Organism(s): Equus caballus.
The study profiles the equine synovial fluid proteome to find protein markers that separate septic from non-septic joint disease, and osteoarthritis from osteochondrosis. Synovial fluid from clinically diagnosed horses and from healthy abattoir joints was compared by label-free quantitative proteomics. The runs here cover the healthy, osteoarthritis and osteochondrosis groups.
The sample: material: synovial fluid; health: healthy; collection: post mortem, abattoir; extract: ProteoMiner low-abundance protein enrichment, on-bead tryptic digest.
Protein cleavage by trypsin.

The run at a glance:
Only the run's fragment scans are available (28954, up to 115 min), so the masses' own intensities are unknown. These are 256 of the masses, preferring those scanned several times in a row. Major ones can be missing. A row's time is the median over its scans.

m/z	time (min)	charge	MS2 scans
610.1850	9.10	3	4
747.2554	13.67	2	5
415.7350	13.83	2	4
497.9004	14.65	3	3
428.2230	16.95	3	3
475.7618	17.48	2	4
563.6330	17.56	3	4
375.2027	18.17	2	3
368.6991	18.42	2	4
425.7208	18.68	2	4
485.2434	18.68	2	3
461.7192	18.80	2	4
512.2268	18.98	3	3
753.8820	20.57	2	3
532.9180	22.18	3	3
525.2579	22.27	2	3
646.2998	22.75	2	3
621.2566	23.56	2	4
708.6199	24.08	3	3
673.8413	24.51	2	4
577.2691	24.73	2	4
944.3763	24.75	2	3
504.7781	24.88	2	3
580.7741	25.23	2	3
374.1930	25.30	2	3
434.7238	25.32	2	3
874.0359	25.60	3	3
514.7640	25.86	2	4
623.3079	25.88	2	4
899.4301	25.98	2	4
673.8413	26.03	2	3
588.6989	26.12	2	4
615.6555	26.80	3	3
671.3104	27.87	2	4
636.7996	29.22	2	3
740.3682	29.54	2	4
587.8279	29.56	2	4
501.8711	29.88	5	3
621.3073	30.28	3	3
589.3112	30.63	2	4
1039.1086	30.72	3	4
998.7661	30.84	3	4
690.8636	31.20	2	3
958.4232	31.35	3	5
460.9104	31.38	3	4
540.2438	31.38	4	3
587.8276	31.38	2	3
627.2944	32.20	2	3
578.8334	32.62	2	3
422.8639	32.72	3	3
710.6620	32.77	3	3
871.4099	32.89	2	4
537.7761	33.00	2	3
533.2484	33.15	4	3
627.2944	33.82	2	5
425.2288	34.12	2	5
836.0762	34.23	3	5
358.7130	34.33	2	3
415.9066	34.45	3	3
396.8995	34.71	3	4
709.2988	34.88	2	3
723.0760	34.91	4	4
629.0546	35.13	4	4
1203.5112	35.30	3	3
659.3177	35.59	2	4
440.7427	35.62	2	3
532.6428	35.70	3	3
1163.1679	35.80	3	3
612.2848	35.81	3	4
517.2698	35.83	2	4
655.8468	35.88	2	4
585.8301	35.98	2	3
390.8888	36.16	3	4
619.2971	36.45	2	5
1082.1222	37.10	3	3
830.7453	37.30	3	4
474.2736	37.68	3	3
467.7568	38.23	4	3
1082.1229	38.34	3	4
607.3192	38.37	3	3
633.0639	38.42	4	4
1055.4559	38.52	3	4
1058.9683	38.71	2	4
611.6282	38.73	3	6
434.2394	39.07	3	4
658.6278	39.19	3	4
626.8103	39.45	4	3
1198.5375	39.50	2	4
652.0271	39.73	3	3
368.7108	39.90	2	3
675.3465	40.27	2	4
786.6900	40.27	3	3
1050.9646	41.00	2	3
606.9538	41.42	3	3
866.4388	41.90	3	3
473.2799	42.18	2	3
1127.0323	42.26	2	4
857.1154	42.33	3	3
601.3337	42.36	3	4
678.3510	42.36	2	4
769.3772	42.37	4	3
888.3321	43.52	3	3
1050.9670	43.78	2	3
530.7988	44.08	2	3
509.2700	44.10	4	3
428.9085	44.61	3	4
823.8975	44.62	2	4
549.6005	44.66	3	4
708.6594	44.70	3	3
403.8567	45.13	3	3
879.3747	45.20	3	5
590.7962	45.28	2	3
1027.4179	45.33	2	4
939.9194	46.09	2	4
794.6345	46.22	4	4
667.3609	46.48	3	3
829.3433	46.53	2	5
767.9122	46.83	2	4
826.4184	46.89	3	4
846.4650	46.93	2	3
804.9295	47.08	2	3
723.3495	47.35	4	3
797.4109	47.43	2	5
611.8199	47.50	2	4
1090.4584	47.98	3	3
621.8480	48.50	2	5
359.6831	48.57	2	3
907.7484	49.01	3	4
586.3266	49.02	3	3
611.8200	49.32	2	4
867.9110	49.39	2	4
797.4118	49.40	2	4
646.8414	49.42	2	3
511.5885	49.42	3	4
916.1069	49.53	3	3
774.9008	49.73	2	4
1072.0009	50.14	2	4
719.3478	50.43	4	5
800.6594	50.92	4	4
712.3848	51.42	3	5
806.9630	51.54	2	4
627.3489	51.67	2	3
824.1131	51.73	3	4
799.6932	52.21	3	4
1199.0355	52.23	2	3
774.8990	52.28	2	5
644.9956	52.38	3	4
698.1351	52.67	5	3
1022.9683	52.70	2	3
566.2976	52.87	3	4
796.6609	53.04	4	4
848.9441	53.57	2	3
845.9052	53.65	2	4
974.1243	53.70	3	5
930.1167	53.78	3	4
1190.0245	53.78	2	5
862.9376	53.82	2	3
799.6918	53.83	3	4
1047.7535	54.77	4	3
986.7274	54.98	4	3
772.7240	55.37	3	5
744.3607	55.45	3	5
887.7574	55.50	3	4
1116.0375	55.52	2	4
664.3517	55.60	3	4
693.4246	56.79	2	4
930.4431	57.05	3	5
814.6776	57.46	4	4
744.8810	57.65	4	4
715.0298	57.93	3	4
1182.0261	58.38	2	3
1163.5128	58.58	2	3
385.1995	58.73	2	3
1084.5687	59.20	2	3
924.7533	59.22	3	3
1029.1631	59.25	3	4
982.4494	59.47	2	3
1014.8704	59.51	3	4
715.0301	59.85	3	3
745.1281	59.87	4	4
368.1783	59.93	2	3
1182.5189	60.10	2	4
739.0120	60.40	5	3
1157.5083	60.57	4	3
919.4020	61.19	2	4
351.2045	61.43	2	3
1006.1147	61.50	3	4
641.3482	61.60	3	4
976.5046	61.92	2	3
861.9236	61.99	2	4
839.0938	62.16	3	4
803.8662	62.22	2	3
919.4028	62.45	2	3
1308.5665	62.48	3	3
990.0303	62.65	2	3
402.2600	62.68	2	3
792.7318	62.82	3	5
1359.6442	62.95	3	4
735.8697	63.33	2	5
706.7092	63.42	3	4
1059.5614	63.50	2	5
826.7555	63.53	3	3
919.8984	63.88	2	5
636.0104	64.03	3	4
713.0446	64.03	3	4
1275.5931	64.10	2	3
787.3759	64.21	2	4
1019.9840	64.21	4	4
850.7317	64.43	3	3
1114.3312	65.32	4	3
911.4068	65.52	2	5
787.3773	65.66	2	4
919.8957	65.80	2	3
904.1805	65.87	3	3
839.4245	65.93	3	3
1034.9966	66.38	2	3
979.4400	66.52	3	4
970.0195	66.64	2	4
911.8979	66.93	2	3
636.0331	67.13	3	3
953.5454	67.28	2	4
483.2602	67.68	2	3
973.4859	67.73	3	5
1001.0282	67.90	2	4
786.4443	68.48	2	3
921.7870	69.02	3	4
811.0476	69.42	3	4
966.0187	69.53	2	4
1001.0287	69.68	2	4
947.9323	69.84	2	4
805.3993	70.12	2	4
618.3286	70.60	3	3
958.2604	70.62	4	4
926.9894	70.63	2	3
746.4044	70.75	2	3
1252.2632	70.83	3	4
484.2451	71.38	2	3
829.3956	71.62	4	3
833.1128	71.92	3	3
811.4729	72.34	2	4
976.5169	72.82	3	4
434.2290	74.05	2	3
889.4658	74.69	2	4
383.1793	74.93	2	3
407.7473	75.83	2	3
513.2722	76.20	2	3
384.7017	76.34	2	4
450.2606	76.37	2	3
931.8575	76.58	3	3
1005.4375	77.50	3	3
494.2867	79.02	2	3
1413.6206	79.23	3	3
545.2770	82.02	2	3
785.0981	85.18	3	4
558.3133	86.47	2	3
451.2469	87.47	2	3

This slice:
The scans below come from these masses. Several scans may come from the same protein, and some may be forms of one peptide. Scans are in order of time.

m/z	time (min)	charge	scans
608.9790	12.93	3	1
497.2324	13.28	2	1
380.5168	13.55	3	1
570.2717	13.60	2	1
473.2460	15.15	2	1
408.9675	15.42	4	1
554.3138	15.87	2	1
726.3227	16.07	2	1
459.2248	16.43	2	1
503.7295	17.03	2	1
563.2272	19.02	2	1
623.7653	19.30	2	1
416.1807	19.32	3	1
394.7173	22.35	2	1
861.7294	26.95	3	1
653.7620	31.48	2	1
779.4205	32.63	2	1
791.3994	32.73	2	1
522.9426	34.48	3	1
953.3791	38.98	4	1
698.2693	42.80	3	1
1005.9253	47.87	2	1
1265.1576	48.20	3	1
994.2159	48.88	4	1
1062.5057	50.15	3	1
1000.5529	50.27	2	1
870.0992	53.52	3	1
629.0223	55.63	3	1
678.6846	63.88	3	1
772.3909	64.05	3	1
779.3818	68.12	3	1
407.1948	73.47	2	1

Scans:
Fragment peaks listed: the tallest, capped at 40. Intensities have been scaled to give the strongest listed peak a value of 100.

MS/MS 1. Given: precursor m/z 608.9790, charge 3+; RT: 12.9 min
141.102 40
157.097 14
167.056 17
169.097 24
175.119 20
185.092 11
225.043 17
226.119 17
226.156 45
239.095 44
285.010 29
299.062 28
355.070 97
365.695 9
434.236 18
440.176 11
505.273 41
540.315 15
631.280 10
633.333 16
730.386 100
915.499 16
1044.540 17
Peak assignments: 730.386 [y(7)], 226.156 [internal PK], 505.273 [y(5)], 141.102 [a(2)], 169.097 [b(2)], 175.119 [y(1)], 434.236 [y(4)], 1044.540 [y(10)], 226.119 [internal PQ], 915.499 [y(9)], 633.333 [y(6)], 540.315 [internal PKEGK], 157.097 [internal PS-CO], 185.092 [internal PS], 365.695 [y(7)++]
Putative peptide: APSGENPKEGKPQAGTTR
P(correct): 90%

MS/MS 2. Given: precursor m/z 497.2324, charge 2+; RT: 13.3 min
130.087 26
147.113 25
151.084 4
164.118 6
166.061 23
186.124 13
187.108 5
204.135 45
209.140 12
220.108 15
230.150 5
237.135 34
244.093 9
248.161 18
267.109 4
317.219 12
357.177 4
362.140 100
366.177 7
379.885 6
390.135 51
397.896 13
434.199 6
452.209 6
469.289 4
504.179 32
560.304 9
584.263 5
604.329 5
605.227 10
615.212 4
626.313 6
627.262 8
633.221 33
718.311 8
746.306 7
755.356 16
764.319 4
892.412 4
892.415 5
Peak assignments: 362.140 [a(3)], 390.135 [b(3)], 237.135 [b(2)], 633.221 [b(5)], 504.179 [b(4)], 130.087 [y(1)-NH3], 147.113 [y(1)], 248.161 [y(2)], 209.140 [a(2)], 605.227 [a(5)], 244.093 [internal NE], 718.311 [a(6)], 746.306 [b(6)], 604.329 [y(5)], 230.150 [y(2)-H2O], 615.212 [b(5)-H2O], 357.177 [internal NEI]
Putative peptide: VHENEITK with an aluminium ion in place of three protons (+23.958 Da); the site is not settled
P(correct): 90%

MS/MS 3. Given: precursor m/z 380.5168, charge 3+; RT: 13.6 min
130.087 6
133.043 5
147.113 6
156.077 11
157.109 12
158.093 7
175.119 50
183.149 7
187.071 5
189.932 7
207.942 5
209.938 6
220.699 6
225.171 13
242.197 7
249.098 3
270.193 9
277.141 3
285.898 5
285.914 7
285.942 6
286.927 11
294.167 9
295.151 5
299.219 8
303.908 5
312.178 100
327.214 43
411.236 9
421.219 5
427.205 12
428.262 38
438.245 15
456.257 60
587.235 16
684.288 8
Peak assignments: 312.178 [y(2)], 456.257 [b(4)], 175.119 [y(1)], 327.214 [b(3)], 428.262 [a(4)], 587.235 [y(4)], 438.245 [b(4)-H2O], 157.109 [y(1)-H2O], 427.205 [y(3)], 270.193 [b(2)], 294.167 [y(2)-H2O], 684.288 [y(5)], 299.219 [a(3)], 242.197 [a(2)], 158.093 [y(1)-NH3], 187.071 [internal GE], 133.043 [imm(C(cam))], 295.151 [y(2)-NH3]
Putative peptide: RLGEPC(cam)DHR
P(correct): 99%

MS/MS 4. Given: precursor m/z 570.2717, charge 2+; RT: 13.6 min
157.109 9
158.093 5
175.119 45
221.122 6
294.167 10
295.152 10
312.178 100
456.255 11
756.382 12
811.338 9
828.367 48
The same neutral mass as scan 3, in a different charge state and at about the same time. Shared peaks include that scan's b(4), y(1) and y(2).
Peak assignments: 312.178 [y(2)], 828.367 [b(7)], 175.119 [y(1)], 456.255 [b(4)], 294.167 [y(2)-H2O], 295.152 [y(2)-NH3], 811.338 [b(7)-NH3], 157.109 [y(1)-H2O], 158.093 [y(1)-NH3]
Putative peptide: RLGEPC(cam)DHR
P(correct): 90%

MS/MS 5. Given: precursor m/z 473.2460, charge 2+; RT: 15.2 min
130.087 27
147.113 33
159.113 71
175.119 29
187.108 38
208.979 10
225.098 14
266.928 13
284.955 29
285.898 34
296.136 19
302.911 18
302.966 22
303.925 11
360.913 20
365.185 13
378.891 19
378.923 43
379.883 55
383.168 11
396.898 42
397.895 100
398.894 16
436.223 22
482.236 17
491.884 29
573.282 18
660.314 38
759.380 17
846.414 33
Peak assignments: 159.113 [a(2)], 187.108 [b(2)], 660.314 [y(6)], 147.113 [y(1)], 846.414 [y(8)], 130.087 [y(1)-NH3], 436.223 [y(4)], 296.136 [internal SHA], 573.282 [y(5)], 759.380 [y(7)], 365.185 [y(3)], 383.168 [internal SHAS]
Putative peptide: VSVSHASMK
P(correct): 99%

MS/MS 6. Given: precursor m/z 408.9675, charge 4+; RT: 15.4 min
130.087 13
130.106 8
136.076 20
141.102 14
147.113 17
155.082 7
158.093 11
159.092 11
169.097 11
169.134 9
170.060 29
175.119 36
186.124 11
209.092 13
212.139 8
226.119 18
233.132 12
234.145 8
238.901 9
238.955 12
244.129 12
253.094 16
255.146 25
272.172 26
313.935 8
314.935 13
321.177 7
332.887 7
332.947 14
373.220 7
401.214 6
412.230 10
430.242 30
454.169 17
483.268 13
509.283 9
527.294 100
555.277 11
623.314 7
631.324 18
Peak assignments: 527.294 [y(5)], 175.119 [y(1)], 430.242 [y(4)], 272.172 [y(2)], 255.146 [y(2)-NH3], 631.324 [y(12)++], 226.119 [b(2)-H2O], 454.169 [internal SNHD], 253.094 [internal HD], 141.102 [internal PA-CO], 244.129 [b(2)], 169.097 [internal PA], 158.093 [y(1)-NH3], 412.230 [y(4)-H2O], 509.283 [y(5)-H2O], 373.220 [y(3)], 155.082 [internal PG]
Putative peptide: DKKPALSNHDPGTPR
P(correct): 99%

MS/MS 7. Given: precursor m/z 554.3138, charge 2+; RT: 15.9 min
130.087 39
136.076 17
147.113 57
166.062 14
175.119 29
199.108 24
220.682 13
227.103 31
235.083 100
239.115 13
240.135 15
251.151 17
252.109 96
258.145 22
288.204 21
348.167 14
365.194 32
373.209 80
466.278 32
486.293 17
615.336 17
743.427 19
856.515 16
Peak assignments: 235.083 [b(2)-NH3], 252.109 [b(2)], 373.209 [y(3)], 147.113 [y(1)], 130.087 [y(1)-NH3], 365.194 [b(3)], 227.103 [internal PE], 199.108 [internal PE-CO], 258.145 [y(2)-H2O], 743.427 [y(6)], 615.336 [y(5)], 251.151 [internal HL], 486.293 [y(4)], 856.515 [y(7)], 348.167 [b(3)-NH3]
Putative peptide: NHLKELPEK
P(correct): 99%

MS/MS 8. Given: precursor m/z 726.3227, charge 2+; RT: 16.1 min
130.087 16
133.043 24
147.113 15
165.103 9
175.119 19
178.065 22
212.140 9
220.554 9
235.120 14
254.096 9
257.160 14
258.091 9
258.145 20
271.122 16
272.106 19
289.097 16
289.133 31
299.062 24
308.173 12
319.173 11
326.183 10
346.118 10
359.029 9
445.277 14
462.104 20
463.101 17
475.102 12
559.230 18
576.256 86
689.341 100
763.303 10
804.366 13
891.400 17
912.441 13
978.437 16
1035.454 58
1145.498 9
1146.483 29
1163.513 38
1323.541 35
Peak assignments: 689.341 [y(6)], 576.256 [y(5)], 1035.454 [y(10)], 1163.513 [y(11)], 1323.541 [y(12)], 289.133 [b(2)], 1146.483 [y(11)-NH3], 133.043 [imm(C(cam))], 272.106 [b(2)-NH3], 175.119 [y(1)], 559.230 [y(5)-NH3], 891.400 [y(8)], 978.437 [y(9)], 289.097 [internal C(cam)Q], 271.122 [b(2)-H2O], 804.366 [y(7)], 319.173 [y(3)], 346.118 [internal C(cam)QG], 763.303 [b(7)], 258.091 [internal PC(cam)], 1145.498 [y(11)-H2O]
Putative peptide: KC(cam)QGSSDLPC(cam)SGR
P(correct): 99%

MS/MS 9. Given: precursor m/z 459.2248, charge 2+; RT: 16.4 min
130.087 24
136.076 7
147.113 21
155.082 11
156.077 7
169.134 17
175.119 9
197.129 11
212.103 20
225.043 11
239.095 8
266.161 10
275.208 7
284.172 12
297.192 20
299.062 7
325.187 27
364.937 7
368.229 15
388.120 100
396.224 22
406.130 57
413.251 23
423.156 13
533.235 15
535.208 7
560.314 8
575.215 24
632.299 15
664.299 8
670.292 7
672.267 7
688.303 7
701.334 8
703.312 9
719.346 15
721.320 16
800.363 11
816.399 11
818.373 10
Peak assignments: 406.130 [y(3)-NH3], 325.187 [internal PGGL], 130.087 [y(1)-NH3], 396.224 [internal PGGLA], 147.113 [y(1)], 212.103 [internal PGG], 169.134 [a(2)], 721.320 [y(7)], 423.156 [y(3)], 284.172 [y(2)], 800.363 [y(8)-H2O], 197.129 [b(2)], 266.161 [y(2)-H2O], 818.373 [y(8)], 703.312 [y(7)-H2O], 664.299 [y(6)], 535.208 [internal PGGLAD(al)]
Putative peptide: VPGGLADHK, carrying an aluminium ion in place of three protons (+23.958 Da) at an undetermined site
P(correct): 90%

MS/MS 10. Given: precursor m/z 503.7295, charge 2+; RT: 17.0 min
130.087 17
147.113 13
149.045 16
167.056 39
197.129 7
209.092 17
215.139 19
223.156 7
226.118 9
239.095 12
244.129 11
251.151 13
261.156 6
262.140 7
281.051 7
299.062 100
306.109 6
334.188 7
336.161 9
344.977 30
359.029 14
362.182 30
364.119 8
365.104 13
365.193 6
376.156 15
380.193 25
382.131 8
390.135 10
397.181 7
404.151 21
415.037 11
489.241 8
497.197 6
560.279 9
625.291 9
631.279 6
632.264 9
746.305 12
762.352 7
Peak assignments: 404.151 [b(3)], 130.087 [y(1)-NH3], 376.156 [a(3)], 147.113 [y(1)], 239.095 [a(2)], 746.305 [b(6)], 244.129 [y(2)-NH3], 632.264 [b(5)], 261.156 [y(2)]
Putative peptide: ELHLDNNK with an aluminium ion in place of three protons (+23.958 Da) (unlocalised)
P(correct): 90%

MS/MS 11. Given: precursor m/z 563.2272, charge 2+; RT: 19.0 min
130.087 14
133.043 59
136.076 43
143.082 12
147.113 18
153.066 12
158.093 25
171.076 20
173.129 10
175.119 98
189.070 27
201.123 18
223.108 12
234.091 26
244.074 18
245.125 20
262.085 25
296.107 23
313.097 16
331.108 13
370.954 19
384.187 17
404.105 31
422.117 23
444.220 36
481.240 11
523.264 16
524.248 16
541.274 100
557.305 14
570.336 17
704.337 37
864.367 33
Peak assignments: 541.274 [y(5)], 175.119 [y(1)], 133.043 [a(1)], 136.076 [imm(Y)], 704.337 [y(6)], 444.220 [y(4)], 864.367 [y(7)], 404.105 [b(3)-H2O], 234.091 [a(2)], 158.093 [y(1)-NH3], 262.085 [b(2)], 422.117 [b(3)], 244.074 [b(2)-H2O], 524.248 [y(5)-NH3], 523.264 [y(5)-H2O]
Putative peptide: C(cam)TC(cam)YPPGDR
P(correct): 99%

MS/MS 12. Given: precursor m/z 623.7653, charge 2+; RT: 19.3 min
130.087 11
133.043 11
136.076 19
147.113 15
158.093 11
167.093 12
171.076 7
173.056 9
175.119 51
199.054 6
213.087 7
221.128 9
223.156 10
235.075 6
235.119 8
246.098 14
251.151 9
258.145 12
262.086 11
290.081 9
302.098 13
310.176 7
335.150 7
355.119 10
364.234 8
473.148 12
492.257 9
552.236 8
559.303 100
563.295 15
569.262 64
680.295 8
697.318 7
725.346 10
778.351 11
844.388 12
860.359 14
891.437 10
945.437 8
Peak assignments: 569.262 [y(4)], 175.119 [y(1)], 302.098 [b(3)], 844.388 [y(6)], 133.043 [imm(C(cam))], 158.093 [y(1)-NH3], 173.056 [b(2)], 552.236 [y(4)-NH3], 680.295 [y(5)-NH3], 945.437 [y(7)], 335.150 [y(2)], 697.318 [y(5)]
Putative peptide: DGETFQPHC(cam)R
P(correct): 99%

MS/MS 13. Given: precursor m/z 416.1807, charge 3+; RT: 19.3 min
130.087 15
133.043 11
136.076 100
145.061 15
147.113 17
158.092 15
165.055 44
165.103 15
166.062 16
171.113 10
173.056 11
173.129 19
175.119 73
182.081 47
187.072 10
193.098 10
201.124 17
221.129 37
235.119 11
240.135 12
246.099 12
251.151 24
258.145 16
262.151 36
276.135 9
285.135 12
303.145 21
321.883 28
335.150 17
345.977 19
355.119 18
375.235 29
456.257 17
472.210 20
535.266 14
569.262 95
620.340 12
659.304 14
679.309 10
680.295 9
Same neutral mass as scan 12, in a different charge state and at about the same time. The peaks in common include that scan's b(2), y(1), y(2) and y(4).
Peak assignments: 569.262 [y(4)], 175.119 [y(1)], 472.210 [y(3)], 335.150 [y(2)], 145.061 [a(2)], 158.092 [y(1)-NH3], 285.135 [y(4)++], 133.043 [imm(C(cam))], 173.056 [b(2)], 680.295 [y(5)-NH3]
Putative peptide: DGETFQPHC(cam)R
P(correct): 99%

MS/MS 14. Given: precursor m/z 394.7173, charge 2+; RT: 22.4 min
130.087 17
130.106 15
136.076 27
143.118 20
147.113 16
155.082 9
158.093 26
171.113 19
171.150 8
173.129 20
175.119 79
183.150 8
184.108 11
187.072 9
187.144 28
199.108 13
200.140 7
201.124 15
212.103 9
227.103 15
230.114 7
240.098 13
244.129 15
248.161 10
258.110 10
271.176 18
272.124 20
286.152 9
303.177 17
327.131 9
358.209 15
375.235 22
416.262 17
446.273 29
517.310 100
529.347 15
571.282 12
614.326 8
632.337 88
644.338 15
Peak assignments: 517.310 [y(5)], 632.337 [y(6)], 175.119 [y(1)], 446.273 [y(4)], 158.093 [y(1)-NH3], 375.235 [y(3)], 173.129 [internal SL-CO], 272.124 [b(2)], 271.176 [y(2)-NH3], 201.124 [internal SL], 358.209 [y(3)-NH3], 244.129 [a(2)], 258.110 [internal DAA], 212.103 [internal AAS-H2O], 187.072 [internal DA], 230.114 [internal AAS]
Putative peptide: (cam)-VDAASLR
P(correct): 90%

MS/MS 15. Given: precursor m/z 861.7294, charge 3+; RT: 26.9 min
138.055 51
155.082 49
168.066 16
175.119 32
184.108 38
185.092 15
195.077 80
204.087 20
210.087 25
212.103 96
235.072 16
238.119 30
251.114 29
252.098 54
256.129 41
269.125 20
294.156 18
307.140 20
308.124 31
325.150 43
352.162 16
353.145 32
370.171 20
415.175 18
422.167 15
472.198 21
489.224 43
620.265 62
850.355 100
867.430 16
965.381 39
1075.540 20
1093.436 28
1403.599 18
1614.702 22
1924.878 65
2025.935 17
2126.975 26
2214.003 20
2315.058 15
Peak assignments: 850.355 [y(7)], 212.103 [b(2)], 195.077 [b(2)-NH3], 1924.878 [y(18)], 620.265 [y(5)], 252.098 [b(3)-NH3], 155.082 [internal PG], 489.224 [y(4)], 256.129 [internal PGT], 965.381 [y(8)], 184.108 [a(2)], 175.119 [y(1)], 353.145 [b(4)-NH3], 238.119 [internal PGT-H2O], 251.114 [b(3)-H2O], 1093.436 [y(9)], 2126.975 [y(20)], 1614.702 [y(15)], 472.198 [y(4)-NH3], 2214.003 [y(21)], 370.171 [b(4)], 269.125 [b(3)], 415.175 [y(3)-NH3], 1403.599 [y(13)], 2025.935 [y(19)], 352.162 [b(4)-H2O], 2315.058 [y(22)]
Putative peptide: NPGTSTTPGRPNPGGVQDTEMGPC(cam)R
P(correct): 99%

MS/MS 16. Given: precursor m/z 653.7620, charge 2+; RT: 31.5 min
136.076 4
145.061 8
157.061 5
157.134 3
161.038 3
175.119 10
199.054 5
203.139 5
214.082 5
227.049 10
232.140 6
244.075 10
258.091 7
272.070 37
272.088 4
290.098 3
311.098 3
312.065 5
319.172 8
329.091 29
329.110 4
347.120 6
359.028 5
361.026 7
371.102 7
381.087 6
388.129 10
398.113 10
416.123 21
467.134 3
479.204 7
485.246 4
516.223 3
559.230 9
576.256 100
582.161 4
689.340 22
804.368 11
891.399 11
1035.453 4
Compared with scan 8, the neutral mass is about 145.12 Da lighter. Recurring here: that scan's y(1), y(3), y(5), y(6), y(7), y(8) and y(10).
Peak assignments: 576.256 [y(5)], 272.070 [b(2)], 329.091 [b(3)], 689.340 [y(6)], 416.123 [b(4)], 804.368 [y(7)], 891.399 [y(8)], 388.129 [a(4)], 244.075 [a(2)], 398.113 [b(4)-H2O], 175.119 [y(1)], 559.230 [y(5)-NH3], 145.061 [internal GS], 319.172 [y(3)], 258.091 [internal PC(cam)], 479.204 [y(4)], 232.140 [y(2)], 347.120 [internal GSSD], 312.065 [b(3)-NH3], 1035.453 [y(10)], 272.088 [internal SSD-H2O], 290.098 [internal SSD]
Putative peptide: C(cam)Q(-nh3)GSSDLPC(cam)SGR
P(correct): 90%

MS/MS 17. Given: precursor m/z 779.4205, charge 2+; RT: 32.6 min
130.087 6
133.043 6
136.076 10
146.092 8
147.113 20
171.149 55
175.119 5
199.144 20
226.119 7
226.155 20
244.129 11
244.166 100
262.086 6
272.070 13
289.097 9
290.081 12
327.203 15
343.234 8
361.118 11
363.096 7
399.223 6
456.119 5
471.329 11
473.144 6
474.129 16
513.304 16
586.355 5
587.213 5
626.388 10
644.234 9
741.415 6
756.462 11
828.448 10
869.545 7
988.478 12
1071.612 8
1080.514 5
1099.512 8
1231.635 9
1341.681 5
Peak assignments: 244.166 [y(2)], 171.149 [a(2)], 199.144 [b(2)], 226.155 [y(2)-H2O], 147.113 [y(1)], 327.203 [b(3)], 471.329 [y(4)], 756.462 [y(7)], 244.129 [internal DK], 1231.635 [y(11)], 289.097 [internal QC(cam)], 343.234 [y(3)], 1071.612 [y(10)], 869.545 [y(8)], 363.096 [internal C(cam)SD], 130.087 [y(1)-NH3], 399.223 [internal DLGL], 133.043 [imm(C(cam))], 1341.681 [y(12)-H2O], 586.355 [y(5)]
Putative peptide: VVQC(cam)SDLGLDKVPK
P(correct): 99%

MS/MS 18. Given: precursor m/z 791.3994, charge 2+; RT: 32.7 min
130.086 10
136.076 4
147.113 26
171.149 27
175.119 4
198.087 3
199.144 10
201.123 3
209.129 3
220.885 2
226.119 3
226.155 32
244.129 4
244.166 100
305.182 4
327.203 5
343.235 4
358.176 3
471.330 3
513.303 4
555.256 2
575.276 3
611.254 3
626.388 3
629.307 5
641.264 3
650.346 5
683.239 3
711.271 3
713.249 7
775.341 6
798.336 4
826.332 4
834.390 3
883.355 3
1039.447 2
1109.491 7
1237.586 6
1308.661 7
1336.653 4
Compared with scan 17, the neutral mass is about 23.96 Da heavier. Recurring here: scan 17's b(2), b(3), y(1), y(2), y(3) and y(4).
Peak assignments: 244.166 [y(2)], 226.155 [y(2)-H2O], 171.149 [a(2)], 147.113 [y(1)], 130.086 [y(1)-NH3], 199.144 [b(2)], 713.249 [b(6)], 1237.586 [y(11)-H2O], 327.203 [b(3)], 343.235 [y(3)], 798.336 [a(7)], 826.332 [b(7)], 244.129 [internal DK], 883.355 [b(8)], 471.330 [y(4)]
Putative peptide: VVQC(cam)SDLGLDKVPK with an aluminium ion in place of three protons (+23.958 Da); the site is not settled
P(correct): 90%

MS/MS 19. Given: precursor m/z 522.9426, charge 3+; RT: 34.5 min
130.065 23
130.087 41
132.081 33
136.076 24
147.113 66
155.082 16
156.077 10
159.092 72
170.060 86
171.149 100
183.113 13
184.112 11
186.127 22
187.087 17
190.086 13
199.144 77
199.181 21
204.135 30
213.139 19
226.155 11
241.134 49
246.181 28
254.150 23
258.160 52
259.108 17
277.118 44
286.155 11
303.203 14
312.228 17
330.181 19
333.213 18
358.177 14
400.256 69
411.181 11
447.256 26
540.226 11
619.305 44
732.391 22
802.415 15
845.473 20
Peak assignments: 159.092 [imm(W)], 400.256 [y(4)], 147.113 [y(1)], 258.160 [a(2)], 130.087 [y(1)-NH3], 246.181 [y(2)], 254.150 [internal PGV], 802.415 [y(7)], 303.203 [y(3)], 540.226 [internal HC(cam)IE], 286.155 [b(2)], 411.181 [internal HC(cam)I]
Putative peptide: WVVTAAHC(cam)IEPGVK
P(correct): 90%

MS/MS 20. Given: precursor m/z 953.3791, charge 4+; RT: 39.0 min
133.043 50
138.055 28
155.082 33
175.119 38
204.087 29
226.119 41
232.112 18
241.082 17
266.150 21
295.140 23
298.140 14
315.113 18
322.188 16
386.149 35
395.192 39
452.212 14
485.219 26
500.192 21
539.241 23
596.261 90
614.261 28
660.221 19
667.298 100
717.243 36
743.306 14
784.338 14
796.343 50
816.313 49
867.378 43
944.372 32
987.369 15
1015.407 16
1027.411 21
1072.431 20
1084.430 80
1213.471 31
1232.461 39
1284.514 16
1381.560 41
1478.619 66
Peak assignments: 667.298 [y(6)], 596.261 [y(5)], 1084.430 [y(10)], 1478.619 [y(14)], 133.043 [a(1)], 796.343 [y(7)], 816.313 [b(8)], 867.378 [y(8)], 226.119 [internal PGA], 1381.560 [y(13)], 1232.461 [b(12)], 395.192 [internal PPAE], 175.119 [y(1)], 717.243 [b(7)], 386.149 [internal AGC(cam)P], 155.082 [internal PG], 944.372 [b(9)], 1213.471 [y(11)], 614.261 [internal PGAC(cam)VE], 485.219 [internal PGAC(cam)V], 539.241 [y(4)], 1027.411 [y(9)], 266.150 [internal PPA], 500.192 [internal PGC(cam)GQ], 1072.431 [b(11)], 660.221 [b(6)], 315.113 [b(3)], 1284.514 [y(12)], 1015.407 [b(10)], 322.188 [y(2)], 452.212 [internal PPAEG], 298.140 [internal PAE]
Putative peptide: C(cam)PGC(cam)GQGVQAGC(cam)PGAC(cam)VEEEDGGPPAEGC(cam)AEAGGC(cam)FR
P(correct): 99%

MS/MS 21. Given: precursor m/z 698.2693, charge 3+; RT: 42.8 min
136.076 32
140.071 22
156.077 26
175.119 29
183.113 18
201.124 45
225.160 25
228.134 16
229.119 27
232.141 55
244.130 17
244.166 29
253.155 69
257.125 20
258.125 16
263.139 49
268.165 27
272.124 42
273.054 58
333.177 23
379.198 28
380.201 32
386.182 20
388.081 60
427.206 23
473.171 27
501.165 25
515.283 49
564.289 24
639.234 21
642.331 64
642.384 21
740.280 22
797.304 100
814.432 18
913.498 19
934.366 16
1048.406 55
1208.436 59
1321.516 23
Peak assignments: 797.304 [y(7)], 388.081 [b(3)], 1208.436 [y(11)], 273.054 [b(2)], 232.141 [y(2)], 1048.406 [y(10)], 272.124 [internal DGV], 175.119 [y(1)], 473.171 [a(4)], 501.165 [b(4)], 1321.516 [y(12)], 740.280 [y(6)], 639.234 [y(5)], 934.366 [y(8)]
Putative peptide: C(pyrocam)EDLDGVIC(cam)GGHGTC(cam)SC(cam)GR
P(correct): 75%

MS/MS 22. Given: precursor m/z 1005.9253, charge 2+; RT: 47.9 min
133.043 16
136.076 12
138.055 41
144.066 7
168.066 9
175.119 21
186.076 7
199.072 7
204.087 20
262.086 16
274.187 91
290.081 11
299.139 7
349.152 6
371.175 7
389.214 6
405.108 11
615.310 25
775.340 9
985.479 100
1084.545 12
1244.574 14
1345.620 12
Peak assignments: 985.479 [y(8)], 274.187 [y(2)], 615.310 [y(5)], 175.119 [y(1)], 262.086 [a(2)], 133.043 [a(1)], 1244.574 [y(10)], 1345.620 [y(11)], 1084.545 [y(9)], 405.108 [b(3)], 290.081 [b(2)], 775.340 [y(6)], 371.175 [internal PLC(cam)], 389.214 [y(3)]
Putative peptide: C(cam)EDGGFTC(cam)VPLC(cam)PEDVR
P(correct): 99%

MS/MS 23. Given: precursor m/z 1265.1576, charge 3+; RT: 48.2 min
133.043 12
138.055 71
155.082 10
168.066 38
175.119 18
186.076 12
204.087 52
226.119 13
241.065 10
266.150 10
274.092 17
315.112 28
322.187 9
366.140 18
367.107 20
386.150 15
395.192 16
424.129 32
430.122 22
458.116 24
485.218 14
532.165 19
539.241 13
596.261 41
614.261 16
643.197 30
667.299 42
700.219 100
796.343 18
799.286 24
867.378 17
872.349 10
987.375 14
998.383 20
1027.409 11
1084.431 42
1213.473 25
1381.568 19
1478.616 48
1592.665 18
Against scan 20, the neutral mass is about 17.04 Da lighter. Recurring here: scan 20's y(6), y(7), y(8), y(9), y(10), y(11), y(13) and y(14). Shifted by that mass: scan 20's b(6) to 643.197, b(7) to 700.219, b(8) to 799.286, b(10) to 998.383.
Peak assignments: 700.219 [b(7)], 1478.616 [y(14)], 1084.431 [y(10)], 667.299 [y(6)], 596.261 [y(5)], 643.197 [b(6)], 315.112 [b(3)], 1213.473 [y(11)], 799.286 [b(8)], 998.383 [b(10)], 532.165 [b(5)], 1381.568 [y(13)], 796.343 [y(7)], 1592.665 [y(16)], 175.119 [y(1)], 867.378 [y(8)], 614.261 [internal PGAC(cam)VE], 395.192 [internal PPAE], 386.150 [internal AGC(cam)P], 485.218 [internal PGAC(cam)V], 226.119 [internal PGA], 539.241 [y(4)], 133.043 [a(1)], 1027.409 [y(9)], 266.150 [internal PPA], 155.082 [internal PG], 322.187 [y(2)]
Putative peptide: C(cam)PGC(cam)GQ(-nh3)GVQAGC(cam)PGAC(cam)VEEEDGGPPAEGC(cam)AEAGGC(cam)FR
P(correct): 70%

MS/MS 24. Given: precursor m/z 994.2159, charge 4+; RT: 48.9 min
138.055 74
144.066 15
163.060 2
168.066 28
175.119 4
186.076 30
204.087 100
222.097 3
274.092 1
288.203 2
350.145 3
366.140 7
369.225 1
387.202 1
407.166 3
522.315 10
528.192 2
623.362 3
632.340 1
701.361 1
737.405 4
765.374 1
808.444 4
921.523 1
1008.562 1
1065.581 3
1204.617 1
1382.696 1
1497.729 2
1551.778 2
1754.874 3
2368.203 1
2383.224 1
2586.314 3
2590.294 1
Peak assignments: 204.087 [HexNAc], 138.055 [HexNAc fragment], 186.076 [HexNAc-H2O], 168.066 [HexNAc-2H2O], 144.066 [HexNAc fragment], 522.315 [y(4)], 366.140 [HexHexNAc], 808.444 [y(7)], 737.405 [y(6)], 175.119 [y(1)], 623.362 [y(5)], 1065.581 [y(10)], 2586.314 [Y1], 528.192 [Hex2HexNAc], 288.203 [y(2)], 1551.778 [y(15)], 921.523 [y(8)], 701.361 [b(7)-H2O], 632.340 [b(6)], 2383.224 [Y0], 1204.617 [b(12)], 1008.562 [y(9)]
Putative peptide: LGLSFNSISAVDNGSLANTPHLR carrying about 1591 Da of N-glycan of unsettled composition
P(correct): 90%

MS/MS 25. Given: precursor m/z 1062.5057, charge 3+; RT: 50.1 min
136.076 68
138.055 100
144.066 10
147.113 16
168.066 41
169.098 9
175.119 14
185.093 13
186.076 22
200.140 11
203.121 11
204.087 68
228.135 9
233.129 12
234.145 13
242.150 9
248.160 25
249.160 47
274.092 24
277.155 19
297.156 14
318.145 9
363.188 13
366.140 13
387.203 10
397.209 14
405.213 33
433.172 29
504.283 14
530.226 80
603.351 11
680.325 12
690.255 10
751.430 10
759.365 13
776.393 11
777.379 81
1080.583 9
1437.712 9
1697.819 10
Peak assignments: 777.379 [y(7)], 530.226 [internal PPGYN(deam)], 136.076 [imm(Y)], 249.160 [a(2)], 405.213 [b(3)], 433.172 [internal PGYN(deam)], 248.160 [y(2)], 277.155 [b(2)], 147.113 [y(1)], 504.283 [b(4)], 363.188 [y(3)], 759.365 [y(7)-H2O], 680.325 [y(6)], 603.351 [b(5)], 387.203 [b(3)-H2O], 228.135 [internal AVG], 318.145 [internal PGY]
Putative peptide: YIQVVYLHNNNISAVGSNDFC(cam)PPGYN(deam)TK
P(correct): 90%

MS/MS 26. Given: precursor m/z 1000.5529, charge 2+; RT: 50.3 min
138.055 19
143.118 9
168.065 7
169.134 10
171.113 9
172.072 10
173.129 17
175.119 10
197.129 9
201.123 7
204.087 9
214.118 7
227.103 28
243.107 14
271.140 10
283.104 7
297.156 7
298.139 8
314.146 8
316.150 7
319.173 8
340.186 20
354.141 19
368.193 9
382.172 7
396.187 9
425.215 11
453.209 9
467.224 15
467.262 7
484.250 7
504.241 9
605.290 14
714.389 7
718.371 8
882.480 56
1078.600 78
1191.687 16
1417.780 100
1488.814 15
Peak assignments: 1417.780 [y(15)], 1078.600 [y(12)], 882.480 [y(10)], 227.103 [internal PE], 340.186 [internal PEL], 1191.687 [y(13)], 1488.814 [y(16)], 243.107 [internal NGA], 271.140 [internal VNG], 169.134 [internal PV-CO], 172.072 [internal NG], 175.119 [y(1)], 143.118 [a(2)], 171.113 [b(2)], 197.129 [internal PV], 319.173 [y(3)], 298.139 [internal APE], 314.146 [internal NGAA], 297.156 [internal GAAP], 714.389 [y(8)], 214.118 [internal VN]
Putative peptide: GIVNGAAPELPVPAGGPALGSR
P(correct): 90%
Probably mixed in: TVDFTQDSNYLLTGGQDK (2+, m/z 1001.48): 201.123 [b(2)], 316.150 [b(3)], 504.241 [y(5)], 605.290 [y(6)], 718.371 [y(7)]

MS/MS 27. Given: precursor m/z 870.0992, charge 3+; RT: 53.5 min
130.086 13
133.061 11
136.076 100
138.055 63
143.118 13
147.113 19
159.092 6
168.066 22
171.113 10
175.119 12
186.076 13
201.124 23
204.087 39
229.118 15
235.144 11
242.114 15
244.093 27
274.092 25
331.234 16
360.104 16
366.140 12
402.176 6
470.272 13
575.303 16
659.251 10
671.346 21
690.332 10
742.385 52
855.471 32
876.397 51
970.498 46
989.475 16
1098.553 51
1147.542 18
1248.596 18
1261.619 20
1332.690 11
Peak assignments: 136.076 [imm(Y)], 742.385 [b(7)], 876.397 [y(8)], 1098.553 [b(10)], 970.498 [b(9)], 855.471 [b(8)], 244.093 [internal DQ], 201.124 [y(2)-NH3], 671.346 [b(6)], 1261.619 [b(11)], 147.113 [y(1)], 1248.596 [y(12)], 1147.542 [y(11)], 575.303 [y(5)], 331.234 [y(3)], 989.475 [y(9)], 360.104 [internal DED], 229.118 [internal ID], 143.118 [internal IG-CO], 470.272 [b(4)], 130.086 [y(1)-NH3], 690.332 [y(6)], 171.113 [internal IG]
Putative peptide: RAEISNAIDQYVTGTIGEDEDLAK
P(correct): 99%

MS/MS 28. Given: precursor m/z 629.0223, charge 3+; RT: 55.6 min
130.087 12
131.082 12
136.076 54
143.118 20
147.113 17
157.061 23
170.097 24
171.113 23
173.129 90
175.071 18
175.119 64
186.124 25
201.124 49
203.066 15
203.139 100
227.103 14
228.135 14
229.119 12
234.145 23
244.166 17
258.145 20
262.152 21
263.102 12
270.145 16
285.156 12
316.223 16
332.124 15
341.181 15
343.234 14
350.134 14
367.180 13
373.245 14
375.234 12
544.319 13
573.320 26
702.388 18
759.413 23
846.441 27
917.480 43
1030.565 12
Peak assignments: 173.129 [a(2)], 175.119 [y(1)], 201.124 [b(2)], 917.480 [y(10)], 846.441 [y(9)], 759.413 [y(8)], 258.145 [internal SAV], 702.388 [y(7)], 270.145 [b(3)-H2O], 341.181 [b(4)-H2O], 228.135 [internal AVG], 544.319 [y(5)], 1030.565 [y(11)], 285.156 [internal GLN]
Putative peptide: SLSAVGLNLIASGGTANALR
P(correct): 90%

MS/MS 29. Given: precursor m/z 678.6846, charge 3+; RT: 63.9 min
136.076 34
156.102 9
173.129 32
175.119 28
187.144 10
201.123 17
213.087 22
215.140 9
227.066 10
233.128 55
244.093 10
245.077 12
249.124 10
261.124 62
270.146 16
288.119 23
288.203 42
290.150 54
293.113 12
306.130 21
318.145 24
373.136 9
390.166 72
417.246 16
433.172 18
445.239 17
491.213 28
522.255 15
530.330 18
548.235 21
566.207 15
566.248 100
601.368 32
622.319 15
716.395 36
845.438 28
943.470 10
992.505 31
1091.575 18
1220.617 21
Peak assignments: 288.203 [y(2)], 716.395 [y(6)], 601.368 [y(5)], 173.129 [a(2)], 992.505 [y(8)], 175.119 [y(1)], 491.213 [internal VFED], 845.438 [y(7)], 1220.617 [y(10)], 530.330 [y(4)], 1091.575 [y(9)], 201.123 [b(2)], 417.246 [y(3)], 943.470 [b(8)], 373.136 [internal QDE]
Putative peptide: VTQDELKEVFEDALEIR
P(correct): 99%

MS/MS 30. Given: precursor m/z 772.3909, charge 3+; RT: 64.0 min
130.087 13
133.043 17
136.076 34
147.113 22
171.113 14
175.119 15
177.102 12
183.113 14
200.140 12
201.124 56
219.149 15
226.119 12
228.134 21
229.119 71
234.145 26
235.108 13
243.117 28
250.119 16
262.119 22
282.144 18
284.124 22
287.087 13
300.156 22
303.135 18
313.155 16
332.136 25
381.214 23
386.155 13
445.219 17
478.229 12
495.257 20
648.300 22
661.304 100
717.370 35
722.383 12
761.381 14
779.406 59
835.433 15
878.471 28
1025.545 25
Peak assignments: 229.119 [b(2)], 779.406 [y(7)], 201.124 [a(2)], 878.471 [y(8)], 234.145 [y(2)], 1025.545 [y(9)], 381.214 [y(3)], 147.113 [y(1)], 648.300 [internal PTTSFN], 262.119 [internal FN], 300.156 [b(3)], 228.134 [internal NL], 495.257 [y(4)], 282.144 [b(3)-H2O], 130.087 [y(1)-NH3], 235.108 [internal SF], 722.383 [y(6)], 478.229 [y(4)-NH3], 200.140 [internal NL-CO]
Putative peptide: VEATEPTTSFNLFVGNLNFSK
P(correct): 99%

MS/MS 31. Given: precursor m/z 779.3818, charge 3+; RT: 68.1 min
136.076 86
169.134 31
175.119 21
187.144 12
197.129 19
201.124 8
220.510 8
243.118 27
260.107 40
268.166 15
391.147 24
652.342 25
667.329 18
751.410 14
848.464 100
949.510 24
Peak assignments: 848.464 [y(8)], 136.076 [imm(Y)], 260.107 [b(2)], 169.134 [internal PV-CO], 652.342 [y(6)], 949.510 [y(9)], 391.147 [b(3)], 175.119 [y(1)], 197.129 [internal PV], 268.166 [internal PVA], 751.410 [y(7)]
Putative peptide: VC(cam)MVYDLYETLTPVATAYAR
P(correct): 90%

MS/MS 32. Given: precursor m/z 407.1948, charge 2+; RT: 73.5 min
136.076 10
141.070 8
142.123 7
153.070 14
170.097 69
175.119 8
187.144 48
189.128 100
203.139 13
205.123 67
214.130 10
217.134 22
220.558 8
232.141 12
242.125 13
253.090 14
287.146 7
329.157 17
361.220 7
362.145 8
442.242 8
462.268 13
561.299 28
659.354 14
Peak assignments: none made
Putative peptide: not identified

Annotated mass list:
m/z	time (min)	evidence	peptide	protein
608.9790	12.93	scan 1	APSGENPKEGKPQAGTTR	IGFBP6
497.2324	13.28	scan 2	VHENEITK with an aluminium ion in place of three protons (+23.958 Da) (unlocalised)	DCN
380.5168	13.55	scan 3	RLGEPC(cam)DHR	CCN5
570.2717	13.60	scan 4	RLGEPC(cam)DHR	CCN5
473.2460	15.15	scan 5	VSVSHASMK	Coagulation factor IX (F6RFT9)
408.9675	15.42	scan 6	DKKPALSNHDPGTPR	APBB1IP
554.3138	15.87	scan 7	NHLKELPEK	DCN
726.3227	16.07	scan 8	KC(cam)QGSSDLPC(cam)SGR	ITGBL1
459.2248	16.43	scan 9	VPGGLADHK, carrying an aluminium ion in place of three protons (+23.958 Da) at an undetermined site	DCN
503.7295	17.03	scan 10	ELHLDNNK with an aluminium ion in place of three protons (+23.958 Da); the site is not settled	DCN (or a close relative)
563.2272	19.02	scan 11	C(cam)TC(cam)YPPGDR	ITGBL1
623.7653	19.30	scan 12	DGETFQPHC(cam)R	CCN5
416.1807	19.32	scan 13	DGETFQPHC(cam)R	CCN5
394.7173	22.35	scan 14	(cam)-VDAASLR	DCN
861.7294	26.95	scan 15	NPGTSTTPGRPNPGGVQDTEMGPC(cam)R	IGFBP6
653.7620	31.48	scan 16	C(cam)Q(-nh3)GSSDLPC(cam)SGR	ITGBL1
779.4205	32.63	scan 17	VVQC(cam)SDLGLDKVPK	DCN
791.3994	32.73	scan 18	VVQC(cam)SDLGLDKVPK with an aluminium ion in place of three protons (+23.958 Da); the site is not settled	DCN
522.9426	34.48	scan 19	WVVTAAHC(cam)IEPGVK	Coagulation factor IX (F6RFT9)
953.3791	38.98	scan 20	C(cam)PGC(cam)GQGVQAGC(cam)PGAC(cam)VEEEDGGPPAEGC(cam)AEAGGC(cam)FR	IGFBP6
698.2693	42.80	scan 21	C(pyrocam)EDLDGVIC(cam)GGHGTC(cam)SC(cam)GR (uncertain)	ITGBL1, if the peptide is right
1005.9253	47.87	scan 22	C(cam)EDGGFTC(cam)VPLC(cam)PEDVR	CCN5
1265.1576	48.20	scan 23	C(cam)PGC(cam)GQ(-nh3)GVQAGC(cam)PGAC(cam)VEEEDGGPPAEGC(cam)AEAGGC(cam)FR (uncertain)	IGFBP6, if the peptide is right
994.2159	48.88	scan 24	LGLSFNSISAVDNGSLANTPHLR with an N-glycan of about 1591 Da, composition not settled	DCN
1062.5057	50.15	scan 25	YIQVVYLHNNNISAVGSNDFC(cam)PPGYN(deam)TK	DCN
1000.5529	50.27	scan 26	GIVNGAAPELPVPAGGPALGSR	ATP6V1B2
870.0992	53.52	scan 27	RAEISNAIDQYVTGTIGEDEDLAK	ATIC
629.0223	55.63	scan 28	SLSAVGLNLIASGGTANALR	ATIC
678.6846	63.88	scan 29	VTQDELKEVFEDALEIR	NCL
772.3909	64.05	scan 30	VEATEPTTSFNLFVGNLNFSK	NCL
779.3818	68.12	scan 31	VC(cam)MVYDLYETLTPVATAYAR	ATIC
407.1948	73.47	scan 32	not assigned	-

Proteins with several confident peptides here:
- Scans 1, 15 and 20: 3 peptides of Insulin-like growth factor-binding protein 6 (IGFBP6, A0A9L0RQ35). These scans cover residues 58-94, 138-155 and 167-191 of its 267 residues. Scan 23 may belong here too.
- Scans 2, 7, 9, 10, 14, 17, 18, 24 and 25: 8 peptides of Decorin (DCN, O46542). These scans cover residues 65-78, 140-148, 158-165, 237-243, 251-281 and 285-321 of its 360 residues. 1 of the peptides could also come from a close relative.
- Scans 3, 4, 12, 13 and 22: 3 peptides of CCN family member 5 (CCN5, F7C1T2). These scans cover residues 197-205, 245-254 and 259-275 of its 386 residues.
- Scans 5 and 19: 2 peptides of Coagulation factor IX (F9, F6RFT9). These scans cover residues 181-189 and 257-270 of its 457 residues.
- Scans 8, 11 and 16: 3 peptides of Integrin beta-like protein 1 (ITGBL1, A0A9L0SZM1). These scans cover residues 326-338 and 346-354 of its 494 residues. Scan 21 may belong here too.
- Scans 27, 28 and 31: 3 peptides of Bifunctional purine biosynthesis protein ATIC (ATIC, F7C555). These scans cover residues 23-42, 286-305 and 484-507 of its 618 residues.
- Scans 29 and 30: 2 peptides of Nucleolin (NCL, F6X3K0). These scans cover residues 320-340 and 426-442 of its 732 residues.